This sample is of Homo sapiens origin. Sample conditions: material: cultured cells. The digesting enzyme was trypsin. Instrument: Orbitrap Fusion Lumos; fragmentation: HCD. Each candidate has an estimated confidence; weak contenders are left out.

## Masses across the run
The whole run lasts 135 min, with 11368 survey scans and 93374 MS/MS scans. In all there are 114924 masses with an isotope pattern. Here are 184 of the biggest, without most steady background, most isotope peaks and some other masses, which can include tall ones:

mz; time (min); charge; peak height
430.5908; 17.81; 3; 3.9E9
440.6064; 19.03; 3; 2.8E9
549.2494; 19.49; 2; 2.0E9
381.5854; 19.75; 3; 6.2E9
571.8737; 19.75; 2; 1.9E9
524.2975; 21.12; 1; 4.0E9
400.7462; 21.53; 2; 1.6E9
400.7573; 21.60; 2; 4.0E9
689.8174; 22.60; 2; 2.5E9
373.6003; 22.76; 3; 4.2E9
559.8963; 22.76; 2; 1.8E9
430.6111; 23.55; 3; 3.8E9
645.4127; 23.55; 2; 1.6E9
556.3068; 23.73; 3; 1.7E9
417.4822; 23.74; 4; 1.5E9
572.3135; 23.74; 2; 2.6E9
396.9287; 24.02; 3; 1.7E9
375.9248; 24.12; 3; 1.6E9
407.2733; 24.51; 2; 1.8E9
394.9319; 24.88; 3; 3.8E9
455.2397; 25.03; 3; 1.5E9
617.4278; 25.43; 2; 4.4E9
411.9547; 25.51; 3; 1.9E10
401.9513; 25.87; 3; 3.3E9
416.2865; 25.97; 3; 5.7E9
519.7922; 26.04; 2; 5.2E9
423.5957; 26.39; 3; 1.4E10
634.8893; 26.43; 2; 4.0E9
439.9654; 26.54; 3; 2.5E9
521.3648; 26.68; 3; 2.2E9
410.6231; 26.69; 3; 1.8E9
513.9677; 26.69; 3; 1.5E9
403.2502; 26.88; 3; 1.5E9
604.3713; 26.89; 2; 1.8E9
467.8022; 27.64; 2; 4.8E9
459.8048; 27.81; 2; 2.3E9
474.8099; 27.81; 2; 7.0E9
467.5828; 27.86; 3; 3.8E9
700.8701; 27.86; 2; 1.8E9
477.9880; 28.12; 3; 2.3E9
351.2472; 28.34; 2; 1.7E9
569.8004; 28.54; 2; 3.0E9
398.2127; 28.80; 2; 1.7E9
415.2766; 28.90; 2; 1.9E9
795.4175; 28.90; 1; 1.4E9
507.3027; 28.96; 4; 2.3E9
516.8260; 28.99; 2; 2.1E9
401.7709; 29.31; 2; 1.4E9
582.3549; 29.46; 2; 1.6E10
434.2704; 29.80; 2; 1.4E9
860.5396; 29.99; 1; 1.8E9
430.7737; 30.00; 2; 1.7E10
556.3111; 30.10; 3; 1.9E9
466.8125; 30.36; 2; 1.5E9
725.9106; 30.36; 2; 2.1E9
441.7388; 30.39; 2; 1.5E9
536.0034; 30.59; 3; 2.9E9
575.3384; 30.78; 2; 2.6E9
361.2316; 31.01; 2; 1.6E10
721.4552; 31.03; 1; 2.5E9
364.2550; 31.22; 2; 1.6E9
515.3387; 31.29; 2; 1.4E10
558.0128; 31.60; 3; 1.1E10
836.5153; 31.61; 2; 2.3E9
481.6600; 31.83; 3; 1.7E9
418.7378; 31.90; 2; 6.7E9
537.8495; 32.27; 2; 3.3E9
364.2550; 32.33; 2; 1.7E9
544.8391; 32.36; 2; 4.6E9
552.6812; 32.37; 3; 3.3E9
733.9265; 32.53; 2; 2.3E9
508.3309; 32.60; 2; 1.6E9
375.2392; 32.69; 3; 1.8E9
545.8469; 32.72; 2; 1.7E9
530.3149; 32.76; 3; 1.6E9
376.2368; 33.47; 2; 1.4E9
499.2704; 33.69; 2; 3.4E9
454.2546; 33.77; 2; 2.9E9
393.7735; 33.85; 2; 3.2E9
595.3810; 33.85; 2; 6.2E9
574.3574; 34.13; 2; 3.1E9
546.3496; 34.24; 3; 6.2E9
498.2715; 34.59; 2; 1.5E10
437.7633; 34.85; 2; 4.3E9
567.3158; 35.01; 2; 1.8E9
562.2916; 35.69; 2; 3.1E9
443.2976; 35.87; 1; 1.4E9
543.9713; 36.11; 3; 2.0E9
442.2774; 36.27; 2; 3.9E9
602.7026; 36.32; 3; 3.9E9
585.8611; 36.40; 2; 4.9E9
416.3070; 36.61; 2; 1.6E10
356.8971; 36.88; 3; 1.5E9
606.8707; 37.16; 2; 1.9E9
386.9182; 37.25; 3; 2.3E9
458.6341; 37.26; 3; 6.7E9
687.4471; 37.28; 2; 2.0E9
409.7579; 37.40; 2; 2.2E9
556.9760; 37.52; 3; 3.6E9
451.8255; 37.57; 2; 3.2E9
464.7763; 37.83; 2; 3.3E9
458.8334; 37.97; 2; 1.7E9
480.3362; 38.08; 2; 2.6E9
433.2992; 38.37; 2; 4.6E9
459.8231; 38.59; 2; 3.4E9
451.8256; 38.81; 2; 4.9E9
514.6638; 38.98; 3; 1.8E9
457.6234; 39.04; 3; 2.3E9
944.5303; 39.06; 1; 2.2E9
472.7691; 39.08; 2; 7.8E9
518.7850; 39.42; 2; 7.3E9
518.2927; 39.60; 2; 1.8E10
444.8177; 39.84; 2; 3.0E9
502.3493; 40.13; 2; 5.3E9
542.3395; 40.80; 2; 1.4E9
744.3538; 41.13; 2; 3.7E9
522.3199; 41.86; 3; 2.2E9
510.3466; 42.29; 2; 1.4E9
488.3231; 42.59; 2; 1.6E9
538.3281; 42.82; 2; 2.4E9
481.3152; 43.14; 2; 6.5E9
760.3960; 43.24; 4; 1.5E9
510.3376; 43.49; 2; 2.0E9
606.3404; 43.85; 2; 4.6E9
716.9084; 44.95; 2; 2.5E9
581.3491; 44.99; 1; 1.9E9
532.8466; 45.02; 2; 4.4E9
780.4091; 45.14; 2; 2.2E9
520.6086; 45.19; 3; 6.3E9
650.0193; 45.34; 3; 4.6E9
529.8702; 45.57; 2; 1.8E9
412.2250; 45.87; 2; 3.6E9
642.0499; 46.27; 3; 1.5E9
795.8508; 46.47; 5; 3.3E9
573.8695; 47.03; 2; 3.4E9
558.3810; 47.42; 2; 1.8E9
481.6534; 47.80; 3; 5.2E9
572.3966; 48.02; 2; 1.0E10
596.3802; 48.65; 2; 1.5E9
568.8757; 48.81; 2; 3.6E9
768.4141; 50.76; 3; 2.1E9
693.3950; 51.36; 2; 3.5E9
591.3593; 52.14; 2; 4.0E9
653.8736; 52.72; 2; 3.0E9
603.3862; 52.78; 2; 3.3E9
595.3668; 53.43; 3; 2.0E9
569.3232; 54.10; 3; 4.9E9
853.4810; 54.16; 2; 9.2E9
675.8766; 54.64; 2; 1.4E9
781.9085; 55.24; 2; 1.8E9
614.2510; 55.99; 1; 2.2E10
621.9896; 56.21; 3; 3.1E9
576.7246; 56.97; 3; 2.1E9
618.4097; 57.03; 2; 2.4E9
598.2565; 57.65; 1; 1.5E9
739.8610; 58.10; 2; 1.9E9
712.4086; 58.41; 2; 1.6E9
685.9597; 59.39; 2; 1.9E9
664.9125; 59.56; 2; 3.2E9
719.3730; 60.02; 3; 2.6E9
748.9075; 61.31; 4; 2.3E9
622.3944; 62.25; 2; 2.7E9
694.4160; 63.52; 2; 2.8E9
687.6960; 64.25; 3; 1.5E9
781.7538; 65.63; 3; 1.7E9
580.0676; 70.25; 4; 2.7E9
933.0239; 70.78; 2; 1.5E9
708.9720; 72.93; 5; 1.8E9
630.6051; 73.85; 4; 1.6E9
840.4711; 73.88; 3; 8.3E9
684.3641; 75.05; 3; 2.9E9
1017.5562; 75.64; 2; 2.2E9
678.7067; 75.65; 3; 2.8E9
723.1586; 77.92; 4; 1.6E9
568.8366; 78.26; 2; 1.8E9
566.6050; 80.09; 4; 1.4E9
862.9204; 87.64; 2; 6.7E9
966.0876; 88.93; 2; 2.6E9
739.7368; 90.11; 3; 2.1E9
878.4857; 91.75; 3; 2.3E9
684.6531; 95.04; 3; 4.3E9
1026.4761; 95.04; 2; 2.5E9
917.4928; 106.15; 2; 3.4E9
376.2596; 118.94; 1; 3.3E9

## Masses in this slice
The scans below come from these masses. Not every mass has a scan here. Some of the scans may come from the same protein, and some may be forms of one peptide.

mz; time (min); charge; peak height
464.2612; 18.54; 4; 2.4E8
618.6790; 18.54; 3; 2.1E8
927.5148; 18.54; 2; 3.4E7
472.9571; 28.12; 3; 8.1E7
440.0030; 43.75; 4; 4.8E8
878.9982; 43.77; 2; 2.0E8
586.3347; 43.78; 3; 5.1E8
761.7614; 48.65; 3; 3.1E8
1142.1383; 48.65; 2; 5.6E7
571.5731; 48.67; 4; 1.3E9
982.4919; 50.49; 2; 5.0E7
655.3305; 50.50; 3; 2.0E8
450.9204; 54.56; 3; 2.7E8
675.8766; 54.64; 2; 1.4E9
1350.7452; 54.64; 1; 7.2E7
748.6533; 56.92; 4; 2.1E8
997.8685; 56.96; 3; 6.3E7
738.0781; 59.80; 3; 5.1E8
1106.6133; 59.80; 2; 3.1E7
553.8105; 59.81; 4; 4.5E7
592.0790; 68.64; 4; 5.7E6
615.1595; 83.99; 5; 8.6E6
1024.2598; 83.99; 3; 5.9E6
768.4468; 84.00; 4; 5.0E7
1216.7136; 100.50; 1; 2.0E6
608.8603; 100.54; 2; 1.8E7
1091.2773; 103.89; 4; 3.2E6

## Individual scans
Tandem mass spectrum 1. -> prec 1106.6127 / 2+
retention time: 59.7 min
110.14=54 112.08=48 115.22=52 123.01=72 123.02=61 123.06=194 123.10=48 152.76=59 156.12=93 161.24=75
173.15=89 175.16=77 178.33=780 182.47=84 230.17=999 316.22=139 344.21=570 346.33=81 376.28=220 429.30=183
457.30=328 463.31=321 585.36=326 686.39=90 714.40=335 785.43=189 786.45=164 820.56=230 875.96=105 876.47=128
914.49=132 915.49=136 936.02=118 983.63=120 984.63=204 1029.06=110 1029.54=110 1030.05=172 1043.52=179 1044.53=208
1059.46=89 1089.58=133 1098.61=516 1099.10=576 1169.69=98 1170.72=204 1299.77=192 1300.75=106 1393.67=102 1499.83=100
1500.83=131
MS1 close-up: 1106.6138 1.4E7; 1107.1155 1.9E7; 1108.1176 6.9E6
Ion assignments:
376.28: y1
463.31: y2
820.56: y3
983.63: y4
1169.69: y5
344.21: b1
457.30: b2
585.36: b3
714.40: b4
785.43: b5
914.49: b6
1043.52: b7
316.22: a1
429.30: a2
230.17: tag ion
915.49: b6 13C
1044.53: b7 13C
Best candidate: (+229.16)-NLQEAEEWYK(+229.16)SK(+229.16)
Confidence in the match: almost certain, 99%
Source protein: Vimentin (VIM, P08670) (or a close relative)

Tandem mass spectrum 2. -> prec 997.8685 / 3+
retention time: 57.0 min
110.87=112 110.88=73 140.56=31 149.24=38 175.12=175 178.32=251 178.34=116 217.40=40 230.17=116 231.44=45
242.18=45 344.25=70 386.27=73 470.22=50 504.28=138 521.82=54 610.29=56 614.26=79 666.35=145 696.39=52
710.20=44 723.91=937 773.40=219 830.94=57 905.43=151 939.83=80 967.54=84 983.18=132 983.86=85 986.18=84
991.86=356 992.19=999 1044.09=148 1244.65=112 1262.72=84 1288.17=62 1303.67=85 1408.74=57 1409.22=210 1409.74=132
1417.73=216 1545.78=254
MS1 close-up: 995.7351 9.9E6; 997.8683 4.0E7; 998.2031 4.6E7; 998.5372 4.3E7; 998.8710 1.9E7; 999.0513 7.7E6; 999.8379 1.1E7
Ion assignments:
175.12: y1
504.28: y4
905.43: y8
723.91: y11(2+)
830.94: y13(2+)
1303.67: y21(2+)
386.27: b1
521.82: b7(2+)
666.35: b9(2+)
1545.78: b11
773.40: b11(2+)
1044.09: b14(2+)
1244.65: b18(2+)
1288.17: b19(2+)
1409.22: b21(2+)
991.86: prec-18(3+)
992.19: prec-17(3+)
230.17: tag ion
Best candidate: (+229.16)-RQVQSLTC(+57.02)EVDALK(+229.16)GTNESLER
Confidence in the match: highly likely, 90%
Source protein: Vimentin (VIM, P08670)

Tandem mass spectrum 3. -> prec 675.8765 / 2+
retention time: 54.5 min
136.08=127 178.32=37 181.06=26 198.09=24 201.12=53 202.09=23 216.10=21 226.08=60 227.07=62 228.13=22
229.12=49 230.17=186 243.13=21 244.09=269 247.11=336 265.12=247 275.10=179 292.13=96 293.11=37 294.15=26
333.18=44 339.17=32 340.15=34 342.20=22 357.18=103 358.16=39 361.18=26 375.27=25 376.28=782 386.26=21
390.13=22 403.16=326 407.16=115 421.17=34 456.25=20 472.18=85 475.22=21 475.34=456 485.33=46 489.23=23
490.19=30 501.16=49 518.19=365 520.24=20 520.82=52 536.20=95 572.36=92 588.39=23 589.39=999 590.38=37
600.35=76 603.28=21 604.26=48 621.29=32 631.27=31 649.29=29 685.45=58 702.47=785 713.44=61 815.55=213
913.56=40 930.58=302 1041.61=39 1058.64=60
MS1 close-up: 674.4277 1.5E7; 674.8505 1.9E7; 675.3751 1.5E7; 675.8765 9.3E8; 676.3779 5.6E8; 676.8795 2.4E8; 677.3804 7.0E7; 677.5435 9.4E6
Ion assignments:
376.28: y1
475.34: y2
589.39: y3
702.47: y4
815.55: y5
930.58: y6
1058.64: y7
293.11: b2
421.17: b3
536.20: b4
649.29: b5
572.36: y3-17
685.45: y4-17
913.56: y6-17
1041.61: y7-17
520.82: y7-18(2+)
275.10: b2-18
403.16: b3-18
518.19: b4-18
631.27: b5-18
265.12: a2
621.29: a5
201.12: internal DL-28
216.10: internal QD-28
228.13: internal LN
229.12: internal DL
244.09: internal QD
292.13: internal YQ
342.20: internal DLL
357.18: internal QDL
407.16: internal YQD
456.25: internal DLLN
520.24: internal YQDL
136.08: Imm-Y
230.17: tag ion
Best candidate: EYQDLLNVK(+229.16)
Confidence in the match: almost certain, 99%
Source protein: Vimentin (VIM, P08670) (or a close relative)

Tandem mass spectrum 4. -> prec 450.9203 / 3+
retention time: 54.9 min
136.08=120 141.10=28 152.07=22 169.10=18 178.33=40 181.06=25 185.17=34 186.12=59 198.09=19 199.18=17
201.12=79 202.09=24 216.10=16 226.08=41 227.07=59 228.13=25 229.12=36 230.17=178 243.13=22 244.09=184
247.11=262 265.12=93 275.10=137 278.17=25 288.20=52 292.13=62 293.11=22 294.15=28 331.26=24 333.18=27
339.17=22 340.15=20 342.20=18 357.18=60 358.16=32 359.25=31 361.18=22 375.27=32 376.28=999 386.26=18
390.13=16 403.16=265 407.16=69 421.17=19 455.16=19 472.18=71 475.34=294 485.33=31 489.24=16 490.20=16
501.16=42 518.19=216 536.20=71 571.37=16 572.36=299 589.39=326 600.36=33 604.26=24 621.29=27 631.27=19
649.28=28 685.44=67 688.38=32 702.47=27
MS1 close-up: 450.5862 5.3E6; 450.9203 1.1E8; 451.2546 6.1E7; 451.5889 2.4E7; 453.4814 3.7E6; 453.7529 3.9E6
The same neutral mass as scan 3, in a different charge state and at about the same time. Shared peaks include that scan's b2, b3, b4, b5, y1, y2, y3 and y4.
Ion assignments:
376.28: y1
475.34: y2
589.39: y3
702.47: y4
293.11: b2
421.17: b3
536.20: b4
649.28: b5
359.25: y1-17
572.36: y3-17
685.44: y4-17
275.10: b2-18
403.16: b3-18
518.19: b4-18
631.27: b5-18
265.12: a2
621.29: a5
201.12: internal DL-28
216.10: internal QD-28
228.13: internal LN
229.12: internal DL
244.09: internal QD
292.13: internal YQ
342.20: internal DLL
357.18: internal QDL
407.16: internal YQD
136.08: Imm-Y
230.17: tag ion
Best candidate: EYQDLLNVK(+229.16)
Confidence in the match: almost certain, 99%
Source protein: Vimentin (VIM, P08670) (or a close relative)

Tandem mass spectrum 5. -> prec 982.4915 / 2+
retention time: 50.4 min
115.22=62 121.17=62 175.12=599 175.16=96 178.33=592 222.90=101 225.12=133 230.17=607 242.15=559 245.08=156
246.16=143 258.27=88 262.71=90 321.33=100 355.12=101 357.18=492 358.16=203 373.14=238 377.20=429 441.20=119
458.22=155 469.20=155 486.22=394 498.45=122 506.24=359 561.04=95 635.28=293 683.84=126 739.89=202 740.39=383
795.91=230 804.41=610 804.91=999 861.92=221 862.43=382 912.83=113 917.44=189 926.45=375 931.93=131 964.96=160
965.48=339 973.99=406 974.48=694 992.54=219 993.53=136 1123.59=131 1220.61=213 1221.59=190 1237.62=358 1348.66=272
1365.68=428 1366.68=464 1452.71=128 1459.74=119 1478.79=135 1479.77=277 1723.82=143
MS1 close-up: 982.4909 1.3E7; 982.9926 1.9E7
Ion assignments:
175.12: y1
246.16: y2
377.20: y3
506.24: y4
635.28: y5
992.54: y6
1123.59: y7
1237.62: y8
1365.68: y9
739.89: y10(2+)
804.41: y11(2+)
861.92: y12(2+)
242.15: b2
357.18: b3
486.22: b4
1220.61: y8-17
1348.66: y9-17
917.44: y13-17(2+)
225.12: b2-17
469.20: b4-17
458.22: a4
973.99: prec-17(2+)
245.08: internal DE
358.16: internal DEI
373.14: internal QDE
230.17: tag ion
804.91: y11(2+) 13C
862.43: y12(2+) 13C
974.48: prec-17(2+) 13C
1366.68: y9 13C
Best candidate: LQDEIQNMK(+229.16)EEMAR
Confidence in the match: almost certain, 99%
Source protein: Vimentin (VIM, P08670)

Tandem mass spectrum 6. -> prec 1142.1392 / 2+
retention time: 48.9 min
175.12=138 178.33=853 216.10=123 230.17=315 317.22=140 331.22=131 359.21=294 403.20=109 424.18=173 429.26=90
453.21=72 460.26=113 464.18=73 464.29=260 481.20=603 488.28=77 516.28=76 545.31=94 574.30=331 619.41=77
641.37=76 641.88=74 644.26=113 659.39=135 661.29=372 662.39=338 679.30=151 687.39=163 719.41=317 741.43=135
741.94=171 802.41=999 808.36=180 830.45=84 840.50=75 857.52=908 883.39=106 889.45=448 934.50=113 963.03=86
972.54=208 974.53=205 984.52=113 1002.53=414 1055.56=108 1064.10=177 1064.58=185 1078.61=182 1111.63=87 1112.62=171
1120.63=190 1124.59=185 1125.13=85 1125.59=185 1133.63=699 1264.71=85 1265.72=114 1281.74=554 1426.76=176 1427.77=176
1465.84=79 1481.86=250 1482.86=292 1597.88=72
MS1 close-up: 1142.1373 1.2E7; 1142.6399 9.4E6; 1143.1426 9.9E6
Ion assignments:
175.12: y1
619.41: y3
857.52: y5
972.54: y6
1281.74: y9
641.37: y9(2+)
1481.86: y11
741.43: y11(2+)
963.03: y15(2+)
359.21: b1
460.26: b2
574.30: b3
687.39: b4
802.41: b5
889.45: b6
1002.53: b7
1426.76: b11
1264.71: y9-17
984.52: b7-18
331.22: a1
659.39: a4
974.53: a7
1133.63: prec-17(2+)
216.10: internal TN
453.21: internal VDTH
230.17: tag ion
741.94: y11(2+) 13C
1265.72: y9-17 13C
1427.77: b11 13C
1482.86: y11 13C
Best candidate: (+229.16)-ETNLDSLPLVDTHSK(+229.16)R
Confidence in the match: almost certain, 99%
Source protein: Vimentin (VIM, P08670)

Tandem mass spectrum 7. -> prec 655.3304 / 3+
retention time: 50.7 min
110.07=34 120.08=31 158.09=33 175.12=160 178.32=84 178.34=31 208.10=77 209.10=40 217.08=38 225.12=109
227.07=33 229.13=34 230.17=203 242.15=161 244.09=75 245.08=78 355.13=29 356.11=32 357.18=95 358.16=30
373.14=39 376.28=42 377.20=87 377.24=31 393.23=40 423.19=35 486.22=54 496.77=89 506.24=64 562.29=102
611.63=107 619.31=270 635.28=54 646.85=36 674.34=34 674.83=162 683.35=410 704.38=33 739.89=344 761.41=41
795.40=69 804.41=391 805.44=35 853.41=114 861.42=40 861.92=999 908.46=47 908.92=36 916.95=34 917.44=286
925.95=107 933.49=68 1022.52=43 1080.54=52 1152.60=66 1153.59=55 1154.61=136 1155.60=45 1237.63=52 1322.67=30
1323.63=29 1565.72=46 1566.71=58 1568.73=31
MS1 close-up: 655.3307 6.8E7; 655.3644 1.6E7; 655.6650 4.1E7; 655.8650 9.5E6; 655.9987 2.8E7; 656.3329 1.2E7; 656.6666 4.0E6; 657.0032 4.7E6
The same neutral mass as scan 5, at another charge and at about the same time. Recurring here: scan 5's y1, y3, y4, y5, y8, y10(2+), y11(2+) and y12(2+).
Ion assignments:
175.12: y1
377.20: y3
506.24: y4
635.28: y5
496.77: y6(2+)
562.29: y7(2+)
1237.63: y8
619.31: y8(2+)
683.35: y9(2+)
739.89: y10(2+)
804.41: y11(2+)
861.92: y12(2+)
925.95: y13(2+)
242.15: b2
357.18: b3
486.22: b4
158.09: y1-17
229.13: y2-17
674.34: y9-18(2+)
674.83: y9-17(2+)
795.40: y11-18(2+)
853.41: y12-17(2+)
916.95: y13-18(2+)
917.44: y13-17(2+)
225.12: b2-17
217.08: internal DE-28
227.07: internal DE-18
244.09: internal QD
245.08: internal DE
355.13: internal QDE-18
358.16: internal DEI
373.14: internal QDE
230.17: tag ion
Best candidate: LQDEIQNMK(+229.16)EEMAR
Confidence in the match: almost certain, 99%
Source protein: Vimentin (VIM, P08670)

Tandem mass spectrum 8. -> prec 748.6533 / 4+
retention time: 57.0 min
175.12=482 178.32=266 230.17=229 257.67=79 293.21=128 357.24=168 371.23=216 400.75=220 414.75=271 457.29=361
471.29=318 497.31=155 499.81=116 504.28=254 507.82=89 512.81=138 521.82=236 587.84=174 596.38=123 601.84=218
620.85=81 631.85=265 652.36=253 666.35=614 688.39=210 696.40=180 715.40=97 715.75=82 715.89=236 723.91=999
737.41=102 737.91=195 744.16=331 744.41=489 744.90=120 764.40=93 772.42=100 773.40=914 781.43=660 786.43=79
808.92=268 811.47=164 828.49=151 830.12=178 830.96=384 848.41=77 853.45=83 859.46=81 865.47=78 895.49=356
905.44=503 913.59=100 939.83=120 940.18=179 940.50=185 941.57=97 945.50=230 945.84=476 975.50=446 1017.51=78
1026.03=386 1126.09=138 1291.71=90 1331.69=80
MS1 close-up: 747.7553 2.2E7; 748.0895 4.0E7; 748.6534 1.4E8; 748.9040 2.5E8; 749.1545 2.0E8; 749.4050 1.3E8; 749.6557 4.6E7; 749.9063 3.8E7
Same neutral mass as scan 2, at another charge and at about the same time. Shared peaks include that scan's b7(2+), b9(2+), b11(2+), y1, y4, y8, y11(2+) and y13(2+).
Ion assignments:
175.12: y1
504.28: y4
848.41: y7
905.44: y8
631.85: y9(2+)
688.39: y10(2+)
723.91: y11(2+)
781.43: y12(2+)
830.96: y13(2+)
895.49: y14(2+)
975.50: y15(2+)
1026.03: y16(2+)
1126.09: y18(2+)
257.67: b2(2+)
371.23: b4(2+)
828.49: b5
414.75: b5(2+)
941.57: b6
471.29: b6(2+)
521.82: b7(2+)
601.84: b8(2+)
1331.69: b9
666.35: b9(2+)
715.89: b10(2+)
773.40: b11(2+)
808.92: b12(2+)
865.47: b13(2+)
696.40: b14(3+)
715.40: b15(3+)
830.12: b18(3+)
939.83: b21(3+)
772.42: y12-18(2+)
1017.51: y16-17(2+)
497.31: b2-17
596.38: b3-17
811.47: b5-17
512.81: b7-18(2+)
764.40: b11-18(2+)
913.59: a6
744.16: prec-18(4+)
744.41: prec-17(4+)
230.17: tag ion
Best candidate: (+229.16)-RQVQSLTC(+57.02)EVDALK(+229.16)GTNESLER
Confidence in the match: almost certain, 99%
Source protein: Vimentin (VIM, P08670)

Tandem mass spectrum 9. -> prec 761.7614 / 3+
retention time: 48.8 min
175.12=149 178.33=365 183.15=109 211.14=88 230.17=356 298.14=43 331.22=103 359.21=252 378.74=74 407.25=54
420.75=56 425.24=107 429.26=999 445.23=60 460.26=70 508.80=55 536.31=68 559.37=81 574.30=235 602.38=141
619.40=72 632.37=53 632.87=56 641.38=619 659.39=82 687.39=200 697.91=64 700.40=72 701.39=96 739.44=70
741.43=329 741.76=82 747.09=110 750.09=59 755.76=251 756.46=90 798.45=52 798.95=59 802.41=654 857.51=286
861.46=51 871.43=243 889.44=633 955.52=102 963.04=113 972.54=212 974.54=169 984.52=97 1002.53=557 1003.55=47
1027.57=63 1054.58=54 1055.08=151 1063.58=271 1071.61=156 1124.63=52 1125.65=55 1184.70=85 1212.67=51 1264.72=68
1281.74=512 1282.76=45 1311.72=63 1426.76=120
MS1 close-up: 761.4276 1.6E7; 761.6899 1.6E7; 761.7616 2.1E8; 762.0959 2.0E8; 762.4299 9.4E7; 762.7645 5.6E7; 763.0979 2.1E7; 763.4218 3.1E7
Same neutral mass as scan 6, at another charge and at about the same time. Recurring here: scan 6's y1, y3, y5, y6, y9, y9(2+), y11(2+) and y15(2+).
Ion assignments:
175.12: y1
619.40: y3
756.46: y4
378.74: y4(2+)
857.51: y5
429.26: y5(2+)
972.54: y6
1071.61: y7
536.31: y7(2+)
1184.70: y8
1281.74: y9
641.38: y9(2+)
697.91: y10(2+)
741.43: y11(2+)
798.95: y12(2+)
963.04: y15(2+)
359.21: b1
460.26: b2
574.30: b3
687.39: b4
802.41: b5
889.44: b6
1002.53: b7
1212.67: b9
1311.72: b10
1426.76: b11
1055.08: b15(2+)
602.38: y3-17
739.44: y4-17
420.75: y5-17(2+)
955.52: y6-17
1054.58: y7-17
1264.72: y9-17
632.37: y9-18(2+)
632.87: y9-17(2+)
871.43: b6-18
984.52: b7-18
331.22: a1
659.39: a4
974.54: a7
755.76: prec-18(3+)
183.15: internal LP-28
211.14: internal LP
425.24: internal PLVD
230.17: tag ion
Best candidate: (+229.16)-ETNLDSLPLVDTHSK(+229.16)R
Confidence in the match: almost certain, 99%
Source protein: Vimentin (VIM, P08670)

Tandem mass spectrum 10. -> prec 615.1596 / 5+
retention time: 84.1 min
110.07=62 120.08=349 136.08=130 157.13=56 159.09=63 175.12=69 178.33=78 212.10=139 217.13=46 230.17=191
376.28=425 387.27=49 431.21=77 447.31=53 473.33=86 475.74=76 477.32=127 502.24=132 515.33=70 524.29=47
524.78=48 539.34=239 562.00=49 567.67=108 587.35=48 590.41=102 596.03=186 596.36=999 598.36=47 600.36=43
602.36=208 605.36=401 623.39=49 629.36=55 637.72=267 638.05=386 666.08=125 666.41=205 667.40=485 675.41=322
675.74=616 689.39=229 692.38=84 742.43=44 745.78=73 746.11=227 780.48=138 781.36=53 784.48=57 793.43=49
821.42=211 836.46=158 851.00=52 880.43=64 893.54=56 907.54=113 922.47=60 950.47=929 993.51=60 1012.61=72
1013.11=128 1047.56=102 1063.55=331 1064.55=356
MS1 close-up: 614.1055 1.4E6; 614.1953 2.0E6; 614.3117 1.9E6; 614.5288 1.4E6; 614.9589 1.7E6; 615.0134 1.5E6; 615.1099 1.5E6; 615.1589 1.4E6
Ion assignments:
175.12: y1
515.33: y4
602.36: y5
689.39: y6
836.46: y7
1047.56: y9
524.29: y9(2+)
629.36: y11(2+)
851.00: b11(2+)
567.67: b11(3+)
907.54: b12(2+)
605.36: b12(3+)
637.72: b13(3+)
1012.61: b14(2+)
675.41: b14(3+)
745.78: b16(3+)
742.43: b9-17(2+)
120.08: Imm-F
230.17: tag ion
524.78: y9(2+) 13C
638.05: b13(3+) 13C
675.74: b14(3+) 13C
746.11: b16(3+) 13C
1013.11: b14(2+) 13C
Best candidate: (+229.16)-K(+229.16)LLEGEESRISLPLPNFSSLNLR as its M+1 isotope
Confidence in the match: highly likely, 90%
Source protein: Vimentin (VIM, P08670)

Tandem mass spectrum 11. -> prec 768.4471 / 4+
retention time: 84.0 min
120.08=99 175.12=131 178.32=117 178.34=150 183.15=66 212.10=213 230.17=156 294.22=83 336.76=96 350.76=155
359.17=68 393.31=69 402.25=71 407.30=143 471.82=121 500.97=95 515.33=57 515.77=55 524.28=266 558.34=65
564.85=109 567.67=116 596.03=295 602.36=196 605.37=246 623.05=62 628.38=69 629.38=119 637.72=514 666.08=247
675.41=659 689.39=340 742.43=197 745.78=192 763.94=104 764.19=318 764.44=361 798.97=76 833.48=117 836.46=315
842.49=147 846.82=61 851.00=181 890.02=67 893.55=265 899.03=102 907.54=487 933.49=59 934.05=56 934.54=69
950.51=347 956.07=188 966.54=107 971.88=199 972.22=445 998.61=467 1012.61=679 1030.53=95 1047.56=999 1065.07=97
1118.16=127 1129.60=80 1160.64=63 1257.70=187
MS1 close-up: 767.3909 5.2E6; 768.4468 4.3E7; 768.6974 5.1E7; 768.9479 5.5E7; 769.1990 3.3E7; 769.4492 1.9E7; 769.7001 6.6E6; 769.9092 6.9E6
Ion assignments:
175.12: y1
402.25: y3
515.33: y4
602.36: y5
689.39: y6
836.46: y7
950.51: y8
1047.56: y9
524.28: y9(2+)
1160.64: y10
1257.70: y11
1065.07: y19(2+)
1129.60: y20(2+)
294.22: b1(2+)
350.76: b2(2+)
407.30: b3(2+)
471.82: b4(2+)
564.85: b6(2+)
629.38: b7(2+)
500.97: b9(3+)
851.00: b11(2+)
567.67: b11(3+)
907.54: b12(2+)
605.37: b12(3+)
956.07: b13(2+)
637.72: b13(3+)
1012.61: b14(2+)
675.41: b14(3+)
1118.16: b16(2+)
745.78: b16(3+)
1030.53: y9-17
515.77: y9-17(2+)
742.43: b9-17(2+)
798.97: b10-17(2+)
842.49: b11-17(2+)
899.03: b12-17(2+)
763.94: prec-18(4+)
764.19: prec-17(4+)
212.10: internal PN
359.17: internal PNF
120.08: Imm-F
230.17: tag ion
764.44: prec-17(4+) 13C
Best candidate: (+229.16)-K(+229.16)LLEGEESRISLPLPNFSSLNLR
Confidence in the match: almost certain, 99%
Source protein: Vimentin (VIM, P08670)

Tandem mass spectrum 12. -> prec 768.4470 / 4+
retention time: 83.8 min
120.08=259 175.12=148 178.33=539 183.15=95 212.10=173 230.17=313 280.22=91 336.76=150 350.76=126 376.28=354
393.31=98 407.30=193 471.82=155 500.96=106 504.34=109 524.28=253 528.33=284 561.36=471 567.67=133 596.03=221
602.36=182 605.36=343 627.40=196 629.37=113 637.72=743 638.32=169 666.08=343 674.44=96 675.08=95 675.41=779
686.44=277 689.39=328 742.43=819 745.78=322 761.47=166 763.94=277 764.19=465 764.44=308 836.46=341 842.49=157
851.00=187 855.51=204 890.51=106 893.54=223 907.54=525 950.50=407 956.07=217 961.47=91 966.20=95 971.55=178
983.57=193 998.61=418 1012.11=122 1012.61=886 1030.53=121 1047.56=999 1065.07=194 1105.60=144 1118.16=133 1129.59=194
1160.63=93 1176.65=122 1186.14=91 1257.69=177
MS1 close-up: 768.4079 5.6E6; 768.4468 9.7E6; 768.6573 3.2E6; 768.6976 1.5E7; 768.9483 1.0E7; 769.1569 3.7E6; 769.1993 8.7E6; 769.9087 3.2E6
The same precursor as scan 11 and at about the same time. Recurring here: that scan's y7, y8, y9, y9(2+), y10, y11, y19(2+) and y20(2+).
Ion assignments:
175.12: y1
602.36: y5
689.39: y6
836.46: y7
950.50: y8
1047.56: y9
524.28: y9(2+)
1160.63: y10
1257.69: y11
1065.07: y19(2+)
1129.59: y20(2+)
1186.14: y21(2+)
350.76: b2(2+)
407.30: b3(2+)
471.82: b4(2+)
629.37: b7(2+)
500.96: b9(3+)
851.00: b11(2+)
567.67: b11(3+)
907.54: b12(2+)
605.36: b12(3+)
956.07: b13(2+)
637.72: b13(3+)
1012.61: b14(2+)
675.41: b14(3+)
1118.16: b16(2+)
745.78: b16(3+)
890.51: b20(3+)
1030.53: y9-17
742.43: b9-17(2+)
842.49: b11-17(2+)
763.94: prec-18(4+)
764.19: prec-17(4+)
212.10: internal PN
120.08: Imm-F
230.17: tag ion
764.44: prec-17(4+) 13C
Best candidate: (+229.16)-K(+229.16)LLEGEESRISLPLPNFSSLNLR
Confidence in the match: almost certain, 99%
Source protein: Vimentin (VIM, P08670)

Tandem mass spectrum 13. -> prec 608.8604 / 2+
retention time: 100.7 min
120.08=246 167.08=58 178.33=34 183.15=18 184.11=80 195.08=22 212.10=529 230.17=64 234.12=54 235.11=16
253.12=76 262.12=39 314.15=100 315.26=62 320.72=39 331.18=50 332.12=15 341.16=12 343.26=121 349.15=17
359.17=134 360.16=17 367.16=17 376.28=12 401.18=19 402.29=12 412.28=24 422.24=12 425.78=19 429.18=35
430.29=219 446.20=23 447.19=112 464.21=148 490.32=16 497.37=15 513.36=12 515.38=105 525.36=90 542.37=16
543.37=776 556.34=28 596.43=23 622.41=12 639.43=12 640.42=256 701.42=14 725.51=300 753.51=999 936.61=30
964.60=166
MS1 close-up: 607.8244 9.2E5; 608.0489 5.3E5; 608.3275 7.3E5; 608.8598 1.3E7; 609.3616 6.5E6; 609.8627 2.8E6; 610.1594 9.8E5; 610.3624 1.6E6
Ion assignments:
253.12: y2
367.16: y3
464.21: y4
343.26: b1
430.29: b2
543.37: b3
640.42: b4
753.51: b5
964.60: b7
235.11: y2-18
349.15: y3-18
446.20: y4-18
447.19: y4-17
412.28: b2-18
525.36: b3-18
622.41: b4-18
315.26: a1
402.29: a2
515.38: a3
725.51: a5
936.61: a7
184.11: internal PN-28
212.10: internal PN
234.12: internal NF-28
262.12: internal NF
359.17: internal PNF
422.24: internal PLPN
120.08: Imm-F
230.17: tag ion
Best candidate: (+229.16)-ISLPLPNFS
Confidence in the match: almost certain, 99%
Source protein: Vimentin (VIM, P08670)

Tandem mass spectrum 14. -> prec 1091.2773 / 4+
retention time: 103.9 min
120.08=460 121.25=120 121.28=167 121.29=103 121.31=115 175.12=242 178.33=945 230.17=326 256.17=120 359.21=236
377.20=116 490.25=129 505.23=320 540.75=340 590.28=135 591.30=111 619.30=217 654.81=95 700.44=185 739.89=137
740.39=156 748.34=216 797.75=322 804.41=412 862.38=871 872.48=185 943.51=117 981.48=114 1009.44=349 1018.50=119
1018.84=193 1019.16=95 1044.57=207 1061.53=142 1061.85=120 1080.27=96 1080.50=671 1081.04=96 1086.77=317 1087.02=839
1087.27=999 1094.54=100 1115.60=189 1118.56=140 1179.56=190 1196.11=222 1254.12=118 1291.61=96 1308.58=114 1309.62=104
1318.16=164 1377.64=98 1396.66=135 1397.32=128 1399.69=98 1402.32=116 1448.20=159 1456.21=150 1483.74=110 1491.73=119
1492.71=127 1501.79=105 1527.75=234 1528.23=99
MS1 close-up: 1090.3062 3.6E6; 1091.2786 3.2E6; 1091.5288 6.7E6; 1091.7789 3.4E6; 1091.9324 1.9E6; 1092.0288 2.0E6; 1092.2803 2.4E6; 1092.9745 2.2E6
Ion assignments:
175.12: y1
377.20: y3
739.89: y10(2+)
804.41: y11(2+)
1196.11: y18(2+)
797.75: y18(3+)
1456.21: y22(2+)
1491.73: y23(2+)
1018.50: y24(3+)
1061.53: y25(3+)
1094.54: y26(3+)
359.21: b1
490.25: b2
619.30: b3
748.34: b4
862.38: b5
1009.44: b6
1080.50: b7
1179.56: b8
1308.58: b9
1377.64: b22(2+)
591.30: a3
1086.77: prec-17(4+)
120.08: Imm-F
230.17: tag ion
740.39: y10(2+) 13C
1087.02: prec-17(4+) 13C
1087.27: prec-17(4+) 13C2
Best candidate: (+229.16)-EMEENFAVEAANYQDTIGRLQDEIQNMK(+229.16)EEMAR as its M+1 isotope
Confidence in the match: almost certain, 98%
Source protein: Vimentin (VIM, P08670)

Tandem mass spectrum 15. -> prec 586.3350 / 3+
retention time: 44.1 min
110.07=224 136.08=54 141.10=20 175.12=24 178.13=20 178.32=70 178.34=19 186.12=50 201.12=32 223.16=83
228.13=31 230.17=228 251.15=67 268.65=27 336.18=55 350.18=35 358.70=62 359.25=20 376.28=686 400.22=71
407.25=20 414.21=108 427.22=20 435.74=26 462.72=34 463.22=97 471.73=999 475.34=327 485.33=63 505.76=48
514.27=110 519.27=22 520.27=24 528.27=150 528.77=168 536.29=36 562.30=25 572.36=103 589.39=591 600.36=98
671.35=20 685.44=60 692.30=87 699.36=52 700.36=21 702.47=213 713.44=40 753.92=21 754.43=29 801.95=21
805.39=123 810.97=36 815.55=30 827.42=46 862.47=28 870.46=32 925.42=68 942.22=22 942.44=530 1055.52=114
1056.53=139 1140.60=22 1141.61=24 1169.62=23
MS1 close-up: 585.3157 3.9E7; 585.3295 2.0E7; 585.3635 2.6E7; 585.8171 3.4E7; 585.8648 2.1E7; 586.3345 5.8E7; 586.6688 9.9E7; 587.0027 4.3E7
Compared with scan 4, the neutral mass is about 406.24 Da heavier. Recurring here: that scan's y1, y2, y3 and y4. Shifted by that mass: that scan's b2 to 699.36 (b5 here), b3 to 827.42 (b6 here), b4 to 942.44 (b7 here), b5 to 1055.52 (b8 here).
Ion assignments:
376.28: y1
475.34: y2
589.39: y3
702.47: y4
815.55: y5
753.92: y10(2+)
251.15: b2
407.25: b3
536.29: b4
268.65: b4(2+)
699.36: b5
350.18: b5(2+)
827.42: b6
414.21: b6(2+)
942.44: b7
471.73: b7(2+)
1055.52: b8
528.27: b8(2+)
359.25: y1-17
572.36: y3-17
685.44: y4-17
801.95: y11-17(2+)
519.27: b4-17
925.42: b7-17
462.72: b7-18(2+)
463.22: b7-17(2+)
223.16: a2
228.13: internal LN
562.30: internal LREY
110.07: Imm-H
136.08: Imm-Y
230.17: tag ion
528.77: b8(2+) 13C
754.43: y10(2+) 13C
1056.53: b8 13C
Best candidate: HLREYQDLLNVK(+229.16)
Confidence in the match: almost certain, 99%
Source protein: Vimentin (VIM, P08670) (or a close relative)

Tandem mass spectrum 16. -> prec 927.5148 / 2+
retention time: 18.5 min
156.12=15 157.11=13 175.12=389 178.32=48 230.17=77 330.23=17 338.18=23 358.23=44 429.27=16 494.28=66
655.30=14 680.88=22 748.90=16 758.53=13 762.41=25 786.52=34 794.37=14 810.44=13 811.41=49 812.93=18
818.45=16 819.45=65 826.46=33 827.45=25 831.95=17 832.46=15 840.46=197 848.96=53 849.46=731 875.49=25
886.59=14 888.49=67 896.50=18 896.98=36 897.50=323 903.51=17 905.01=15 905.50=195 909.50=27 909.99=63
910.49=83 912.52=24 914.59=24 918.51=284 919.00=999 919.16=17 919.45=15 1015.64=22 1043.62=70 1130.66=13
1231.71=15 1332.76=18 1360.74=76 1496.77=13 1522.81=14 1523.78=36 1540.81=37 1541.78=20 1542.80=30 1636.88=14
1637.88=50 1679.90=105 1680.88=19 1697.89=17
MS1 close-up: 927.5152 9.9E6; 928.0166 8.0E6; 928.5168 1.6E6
Ion assignments:
175.12: y1
494.28: y3
811.41: y6
748.90: y10(2+)
358.23: b1
429.27: b2
786.52: b3
914.59: b4
1043.62: b5
1130.66: b6
1231.71: b7
1360.74: b8
680.88: b8(2+)
1523.78: b9
762.41: b9(2+)
1679.90: b10
840.46: b10(2+)
157.11: y1-18
794.37: y6-17
831.95: b10-17(2+)
330.23: a1
758.53: a3
1332.76: a8
918.51: prec-18(2+)
919.00: prec-17(2+)
230.17: tag ion
Best candidate: (+229.16)-QAK(+229.16)QESTEYRR
Confidence in the match: almost certain, 99%
Source protein: Vimentin (VIM, P08670)

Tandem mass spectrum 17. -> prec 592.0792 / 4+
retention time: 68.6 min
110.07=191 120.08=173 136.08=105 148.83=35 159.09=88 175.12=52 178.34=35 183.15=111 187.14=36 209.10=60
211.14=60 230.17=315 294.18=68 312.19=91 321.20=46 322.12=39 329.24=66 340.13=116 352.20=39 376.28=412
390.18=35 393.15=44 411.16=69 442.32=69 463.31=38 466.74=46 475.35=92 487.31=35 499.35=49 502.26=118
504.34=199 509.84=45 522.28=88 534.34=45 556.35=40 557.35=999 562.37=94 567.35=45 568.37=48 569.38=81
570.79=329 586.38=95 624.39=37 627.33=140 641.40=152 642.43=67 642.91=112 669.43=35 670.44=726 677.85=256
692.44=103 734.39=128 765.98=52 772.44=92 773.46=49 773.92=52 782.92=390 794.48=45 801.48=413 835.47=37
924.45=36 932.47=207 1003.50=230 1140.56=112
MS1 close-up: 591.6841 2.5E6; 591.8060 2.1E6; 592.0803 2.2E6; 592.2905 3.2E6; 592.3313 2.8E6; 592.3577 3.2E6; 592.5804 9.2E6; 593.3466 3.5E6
Ion assignments:
376.28: y1
504.34: y2
641.40: y3
321.20: y3(2+)
772.44: y4
932.47: y5
466.74: y5(2+)
1003.50: y6
502.26: y6(2+)
1140.56: y7
570.79: y7(2+)
627.33: y8(2+)
677.85: y9(2+)
734.39: y10(2+)
782.92: y11(2+)
522.28: y11(3+)
329.24: b1
442.32: b2
557.35: b3
670.44: b4
801.48: b5
487.31: y2-17
773.92: y11-18(2+)
183.15: internal PL-28
209.10: internal HA
211.14: internal PL
294.18: internal PLT-18
312.19: internal PLT
352.20: internal TLH
110.07: Imm-H
230.17: tag ion
Best candidate: (+229.16)-VLDIMPLTLHAC(+57.02)MHQK(+229.16)
Confidence in the match: almost certain, 99%
Source protein: ATP-dependent RNA helicase DDX24 (DDX24, Q9GZR7)

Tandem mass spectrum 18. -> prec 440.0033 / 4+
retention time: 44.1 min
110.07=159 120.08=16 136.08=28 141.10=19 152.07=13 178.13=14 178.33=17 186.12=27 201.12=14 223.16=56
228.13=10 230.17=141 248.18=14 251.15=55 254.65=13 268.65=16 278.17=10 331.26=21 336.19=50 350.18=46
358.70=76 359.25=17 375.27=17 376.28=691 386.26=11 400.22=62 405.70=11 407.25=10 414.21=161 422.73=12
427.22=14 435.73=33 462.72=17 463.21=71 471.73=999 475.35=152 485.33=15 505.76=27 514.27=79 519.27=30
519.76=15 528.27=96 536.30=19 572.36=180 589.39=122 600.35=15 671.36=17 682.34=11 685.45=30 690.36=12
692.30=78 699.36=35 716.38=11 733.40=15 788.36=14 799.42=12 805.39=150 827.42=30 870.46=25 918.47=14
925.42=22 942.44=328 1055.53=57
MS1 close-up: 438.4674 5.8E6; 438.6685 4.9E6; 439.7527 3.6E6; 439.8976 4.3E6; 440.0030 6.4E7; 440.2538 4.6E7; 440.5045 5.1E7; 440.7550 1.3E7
The same neutral mass as scan 15, in a different charge state and at about the same time. The peaks in common include scan 15's b6(2+), b7, b7(2+), b8, b8(2+), y1, y2 and y3.
Ion assignments:
376.28: y1
475.35: y2
589.39: y3
251.15: b2
407.25: b3
536.30: b4
268.65: b4(2+)
699.36: b5
350.18: b5(2+)
827.42: b6
414.21: b6(2+)
942.44: b7
471.73: b7(2+)
1055.53: b8
528.27: b8(2+)
359.25: y1-17
572.36: y3-17
685.45: y4-17
519.27: b4-17
682.34: b5-17
405.70: b6-17(2+)
925.42: b7-17
462.72: b7-18(2+)
463.21: b7-17(2+)
519.76: b8-17(2+)
223.16: a2
671.36: a5
799.42: a6
228.13: internal LN
110.07: Imm-H
136.08: Imm-Y
230.17: tag ion
Best candidate: HLREYQDLLNVK(+229.16)
Confidence in the match: almost certain, 99%
Source protein: Vimentin (VIM, P08670) (or a close relative)

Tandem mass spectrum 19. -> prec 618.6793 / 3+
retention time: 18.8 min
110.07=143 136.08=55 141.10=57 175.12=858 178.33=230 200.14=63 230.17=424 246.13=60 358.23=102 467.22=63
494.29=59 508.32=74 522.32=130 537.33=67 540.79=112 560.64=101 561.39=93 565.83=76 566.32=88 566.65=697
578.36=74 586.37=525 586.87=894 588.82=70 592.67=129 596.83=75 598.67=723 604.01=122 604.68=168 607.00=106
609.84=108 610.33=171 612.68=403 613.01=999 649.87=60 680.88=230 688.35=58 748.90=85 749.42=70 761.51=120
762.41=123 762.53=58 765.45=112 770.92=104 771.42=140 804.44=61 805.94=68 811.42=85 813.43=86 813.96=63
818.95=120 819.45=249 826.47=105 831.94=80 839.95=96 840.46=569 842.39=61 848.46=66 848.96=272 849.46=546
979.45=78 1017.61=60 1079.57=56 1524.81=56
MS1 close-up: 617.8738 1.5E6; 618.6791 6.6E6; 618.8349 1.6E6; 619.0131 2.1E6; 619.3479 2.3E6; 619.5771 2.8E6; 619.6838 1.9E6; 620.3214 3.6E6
Same neutral mass as scan 16, in a different charge state and at about the same time. Shared peaks include that scan's b1, b8(2+), b9(2+), b10(2+), y1, y3 and y10(2+).
Ion assignments:
175.12: y1
494.29: y3
748.90: y10(2+)
358.23: b1
522.32: b5(2+)
565.83: b6(2+)
680.88: b8(2+)
762.41: b9(2+)
840.46: b10(2+)
831.94: b10-17(2+)
612.68: prec-18(3+)
613.01: prec-17(3+)
136.08: Imm-Y
230.17: tag ion
Best candidate: (+229.16)-QAK(+229.16)QESTEYRR
Confidence in the match: almost certain, 98%
Source protein: Vimentin (VIM, P08670)

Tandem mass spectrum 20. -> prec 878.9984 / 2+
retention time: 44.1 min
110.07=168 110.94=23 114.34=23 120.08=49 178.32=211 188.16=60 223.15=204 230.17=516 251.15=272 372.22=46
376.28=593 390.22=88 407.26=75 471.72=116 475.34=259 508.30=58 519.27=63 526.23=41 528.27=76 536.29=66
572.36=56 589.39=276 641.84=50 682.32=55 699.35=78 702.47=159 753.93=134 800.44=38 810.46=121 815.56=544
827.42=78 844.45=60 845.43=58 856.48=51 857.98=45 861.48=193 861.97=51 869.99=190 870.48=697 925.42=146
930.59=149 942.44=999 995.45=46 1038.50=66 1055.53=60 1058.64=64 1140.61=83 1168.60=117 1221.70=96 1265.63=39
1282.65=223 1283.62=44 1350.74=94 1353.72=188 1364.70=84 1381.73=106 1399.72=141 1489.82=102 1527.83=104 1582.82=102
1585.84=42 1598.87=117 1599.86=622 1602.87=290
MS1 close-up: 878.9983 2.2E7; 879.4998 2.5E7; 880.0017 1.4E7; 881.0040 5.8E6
Same neutral mass as scan 15, at another charge and at about the same time. Recurring here: that scan's b8, b8(2+), y1, y2, y3, y4, y5 and y10(2+).
Ion assignments:
376.28: y1
475.34: y2
589.39: y3
702.47: y4
815.56: y5
930.59: y6
1058.64: y7
1221.70: y8
1350.74: y9
753.93: y10(2+)
810.46: y11(2+)
251.15: b2
407.26: b3
536.29: b4
699.35: b5
827.42: b6
942.44: b7
471.72: b7(2+)
1055.53: b8
528.27: b8(2+)
1168.60: b9
1282.65: b10
641.84: b10(2+)
1381.73: b11
572.36: y3-17
1489.82: y10-17
390.22: b3-17
519.27: b4-17
682.32: b5-17
925.42: b7-17
1038.50: b8-17
1265.63: b10-17
1364.70: b11-17
223.15: a2
508.30: a4
1140.61: a9
1353.72: a11
869.99: prec-18(2+)
870.48: prec-17(2+)
110.07: Imm-H
230.17: tag ion
Best candidate: HLREYQDLLNVK(+229.16)
Confidence in the match: almost certain, 99%
Source protein: Vimentin (VIM, P08670) (or a close relative)

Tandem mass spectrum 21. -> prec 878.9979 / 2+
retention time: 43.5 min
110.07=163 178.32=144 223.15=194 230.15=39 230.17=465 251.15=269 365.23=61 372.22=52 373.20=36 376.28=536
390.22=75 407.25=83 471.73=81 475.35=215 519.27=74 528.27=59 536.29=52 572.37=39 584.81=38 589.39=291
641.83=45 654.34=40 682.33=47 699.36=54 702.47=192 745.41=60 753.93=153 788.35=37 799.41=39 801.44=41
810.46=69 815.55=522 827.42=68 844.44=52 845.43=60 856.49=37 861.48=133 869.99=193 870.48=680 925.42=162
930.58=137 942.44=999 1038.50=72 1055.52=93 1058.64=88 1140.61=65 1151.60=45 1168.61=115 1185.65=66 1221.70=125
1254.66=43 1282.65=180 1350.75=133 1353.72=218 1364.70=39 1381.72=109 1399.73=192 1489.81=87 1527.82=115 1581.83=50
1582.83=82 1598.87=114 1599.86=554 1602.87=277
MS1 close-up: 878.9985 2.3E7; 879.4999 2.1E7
The same precursor as scan 20. Shared peaks include that scan's y4, y5, y6, y7, y8, y9, y10(2+) and y11(2+).
Ion assignments:
376.28: y1
475.35: y2
589.39: y3
702.47: y4
815.55: y5
930.58: y6
1058.64: y7
1221.70: y8
1350.75: y9
753.93: y10(2+)
810.46: y11(2+)
251.15: b2
407.25: b3
536.29: b4
699.36: b5
827.42: b6
942.44: b7
471.73: b7(2+)
1055.52: b8
528.27: b8(2+)
1168.61: b9
584.81: b9(2+)
1282.65: b10
641.83: b10(2+)
1381.72: b11
745.41: y10-17(2+)
390.22: b3-17
519.27: b4-17
682.33: b5-17
925.42: b7-17
1038.50: b8-17
1364.70: b11-17
223.15: a2
1140.61: a9
1254.66: a10
1353.72: a11
869.99: prec-18(2+)
870.48: prec-17(2+)
110.07: Imm-H
230.17: tag ion
Best candidate: HLREYQDLLNVK(+229.16)
Confidence in the match: almost certain, 99%
Source protein: Vimentin (VIM, P08670) (or a close relative)

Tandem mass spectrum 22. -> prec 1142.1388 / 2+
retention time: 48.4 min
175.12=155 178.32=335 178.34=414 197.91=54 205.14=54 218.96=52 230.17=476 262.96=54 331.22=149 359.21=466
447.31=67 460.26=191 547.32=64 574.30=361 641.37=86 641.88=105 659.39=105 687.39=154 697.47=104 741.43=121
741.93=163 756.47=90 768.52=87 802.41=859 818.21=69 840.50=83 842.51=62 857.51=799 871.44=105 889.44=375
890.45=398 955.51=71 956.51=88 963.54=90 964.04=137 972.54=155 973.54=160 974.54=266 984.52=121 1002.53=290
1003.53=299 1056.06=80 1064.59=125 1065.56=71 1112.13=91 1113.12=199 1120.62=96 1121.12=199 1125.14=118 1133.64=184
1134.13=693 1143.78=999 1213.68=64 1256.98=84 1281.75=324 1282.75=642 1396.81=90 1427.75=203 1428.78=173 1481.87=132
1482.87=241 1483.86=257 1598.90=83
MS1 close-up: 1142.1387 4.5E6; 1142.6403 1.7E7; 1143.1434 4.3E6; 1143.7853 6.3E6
Same neutral mass as scan 9, at another charge and at about the same time. The peaks in common include scan 9's b7, y1, y4, y5, y6, y9, y9(2+) and y11(2+).
Ion assignments:
175.12: y1
756.47: y4
857.51: y5
972.54: y6
1281.75: y9
641.37: y9(2+)
1481.87: y11
741.43: y11(2+)
359.21: b1
460.26: b2
574.30: b3
687.39: b4
802.41: b5
889.44: b6
1002.53: b7
955.51: y6-17
871.44: b6-18
984.52: b7-18
331.22: a1
659.39: a4
974.54: a7
230.17: tag ion
741.93: y11(2+) 13C
890.45: b6 13C
1003.53: b7 13C
Best candidate: (+229.16)-ETNLDSLPLVDTHSK(+229.16)R
Confidence in the match: almost certain, 99%
Source protein: Vimentin (VIM, P08670)

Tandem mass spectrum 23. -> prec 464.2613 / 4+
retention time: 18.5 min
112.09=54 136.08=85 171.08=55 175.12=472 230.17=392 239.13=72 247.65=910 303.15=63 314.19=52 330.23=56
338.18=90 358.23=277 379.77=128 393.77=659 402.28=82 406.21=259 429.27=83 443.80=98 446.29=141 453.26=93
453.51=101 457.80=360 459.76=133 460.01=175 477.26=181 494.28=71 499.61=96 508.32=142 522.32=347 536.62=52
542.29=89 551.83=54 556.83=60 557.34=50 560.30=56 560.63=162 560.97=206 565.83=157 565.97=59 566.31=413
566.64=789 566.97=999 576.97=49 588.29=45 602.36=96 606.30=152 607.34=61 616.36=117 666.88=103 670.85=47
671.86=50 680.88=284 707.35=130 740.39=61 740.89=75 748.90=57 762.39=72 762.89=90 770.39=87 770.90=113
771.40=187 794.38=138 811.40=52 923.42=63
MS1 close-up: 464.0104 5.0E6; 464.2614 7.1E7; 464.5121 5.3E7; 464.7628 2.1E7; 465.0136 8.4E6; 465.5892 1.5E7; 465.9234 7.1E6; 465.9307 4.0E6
Same neutral mass as scan 19, in a different charge state and at about the same time. Recurring here: that scan's b1, b5(2+), b6(2+), b8(2+), y1, y3 and y10(2+).
Ion assignments:
175.12: y1
494.28: y3
247.65: y3(2+)
811.40: y6
406.21: y6(2+)
748.90: y10(2+)
499.61: y10(3+)
358.23: b1
429.27: b2
393.77: b3(2+)
457.80: b4(2+)
522.32: b5(2+)
565.83: b6(2+)
616.36: b7(2+)
680.88: b8(2+)
314.19: y2-17
477.26: y3-17
239.13: y3-17(2+)
606.30: y4-17
707.35: y5-17
794.38: y6-17
923.42: y7-17
740.39: y10-17(2+)
556.83: b6-18(2+)
330.23: a1
459.76: prec-18(4+)
460.01: prec-17(4+)
112.09: Imm-R-17
136.08: Imm-Y
230.17: tag ion
740.89: y10-17(2+) 13C
Best candidate: (+229.16)-QAK(+229.16)QESTEYRR
Confidence in the match: almost certain, 99%
Source protein: Vimentin (VIM, P08670)

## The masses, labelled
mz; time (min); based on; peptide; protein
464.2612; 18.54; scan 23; (+229.16)-QAK(+229.16)QESTEYRR; VIM
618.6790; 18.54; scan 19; (+229.16)-QAK(+229.16)QESTEYRR; VIM
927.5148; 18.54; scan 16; (+229.16)-QAK(+229.16)QESTEYRR; VIM
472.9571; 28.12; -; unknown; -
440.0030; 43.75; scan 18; HLREYQDLLNVK(+229.16); VIM (or a close relative)
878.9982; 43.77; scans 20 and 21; HLREYQDLLNVK(+229.16); VIM (or a close relative)
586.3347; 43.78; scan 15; HLREYQDLLNVK(+229.16); VIM (or a close relative)
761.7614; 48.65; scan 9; (+229.16)-ETNLDSLPLVDTHSK(+229.16)R; VIM
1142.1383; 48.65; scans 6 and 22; (+229.16)-ETNLDSLPLVDTHSK(+229.16)R; VIM
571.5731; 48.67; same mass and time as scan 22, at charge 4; (+229.16)-ETNLDSLPLVDTHSK(+229.16)R; VIM
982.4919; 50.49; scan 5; LQDEIQNMK(+229.16)EEMAR; VIM
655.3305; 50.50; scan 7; LQDEIQNMK(+229.16)EEMAR; VIM
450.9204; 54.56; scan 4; EYQDLLNVK(+229.16); VIM (or a close relative)
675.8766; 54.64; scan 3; EYQDLLNVK(+229.16); VIM (or a close relative)
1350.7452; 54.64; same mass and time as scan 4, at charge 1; EYQDLLNVK(+229.16); VIM (or a close relative)
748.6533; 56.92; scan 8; (+229.16)-RQVQSLTC(+57.02)EVDALK(+229.16)GTNESLER; VIM
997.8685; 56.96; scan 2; (+229.16)-RQVQSLTC(+57.02)EVDALK(+229.16)GTNESLER; VIM
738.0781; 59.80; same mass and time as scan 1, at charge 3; (+229.16)-NLQEAEEWYK(+229.16)SK(+229.16); VIM (or a close relative)
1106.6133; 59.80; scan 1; (+229.16)-NLQEAEEWYK(+229.16)SK(+229.16); VIM (or a close relative)
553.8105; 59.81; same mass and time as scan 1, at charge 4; (+229.16)-NLQEAEEWYK(+229.16)SK(+229.16); VIM (or a close relative)
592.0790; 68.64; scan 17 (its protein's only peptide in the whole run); (+229.16)-VLDIMPLTLHAC(+57.02)MHQK(+229.16); DDX24 (rests on one peptide)
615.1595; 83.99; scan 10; (+229.16)-K(+229.16)LLEGEESRISLPLPNFSSLNLR as its M+1 isotope; VIM
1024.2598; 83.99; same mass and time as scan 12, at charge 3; (+229.16)-K(+229.16)LLEGEESRISLPLPNFSSLNLR; VIM
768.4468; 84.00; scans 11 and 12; (+229.16)-K(+229.16)LLEGEESRISLPLPNFSSLNLR; VIM
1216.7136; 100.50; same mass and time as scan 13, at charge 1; (+229.16)-ISLPLPNFS; VIM
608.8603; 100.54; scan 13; (+229.16)-ISLPLPNFS; VIM
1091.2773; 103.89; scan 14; (+229.16)-EMEENFAVEAANYQDTIGRLQDEIQNMK(+229.16)EEMAR as its M+1 isotope; VIM

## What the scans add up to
- Scans 1, 2, 3, 4, 5, 6, 7, 8, 9, 10, 11, 12, 13, 14, 15, 16, 18, 19, 20, 21, 22 and 23: 10 peptides of Vimentin (VIM, P08670). These scans cover residues 283-294, 311-342, 346-390 and 402-440 of its 466 residues. 3 of the peptides could also come from a close relative.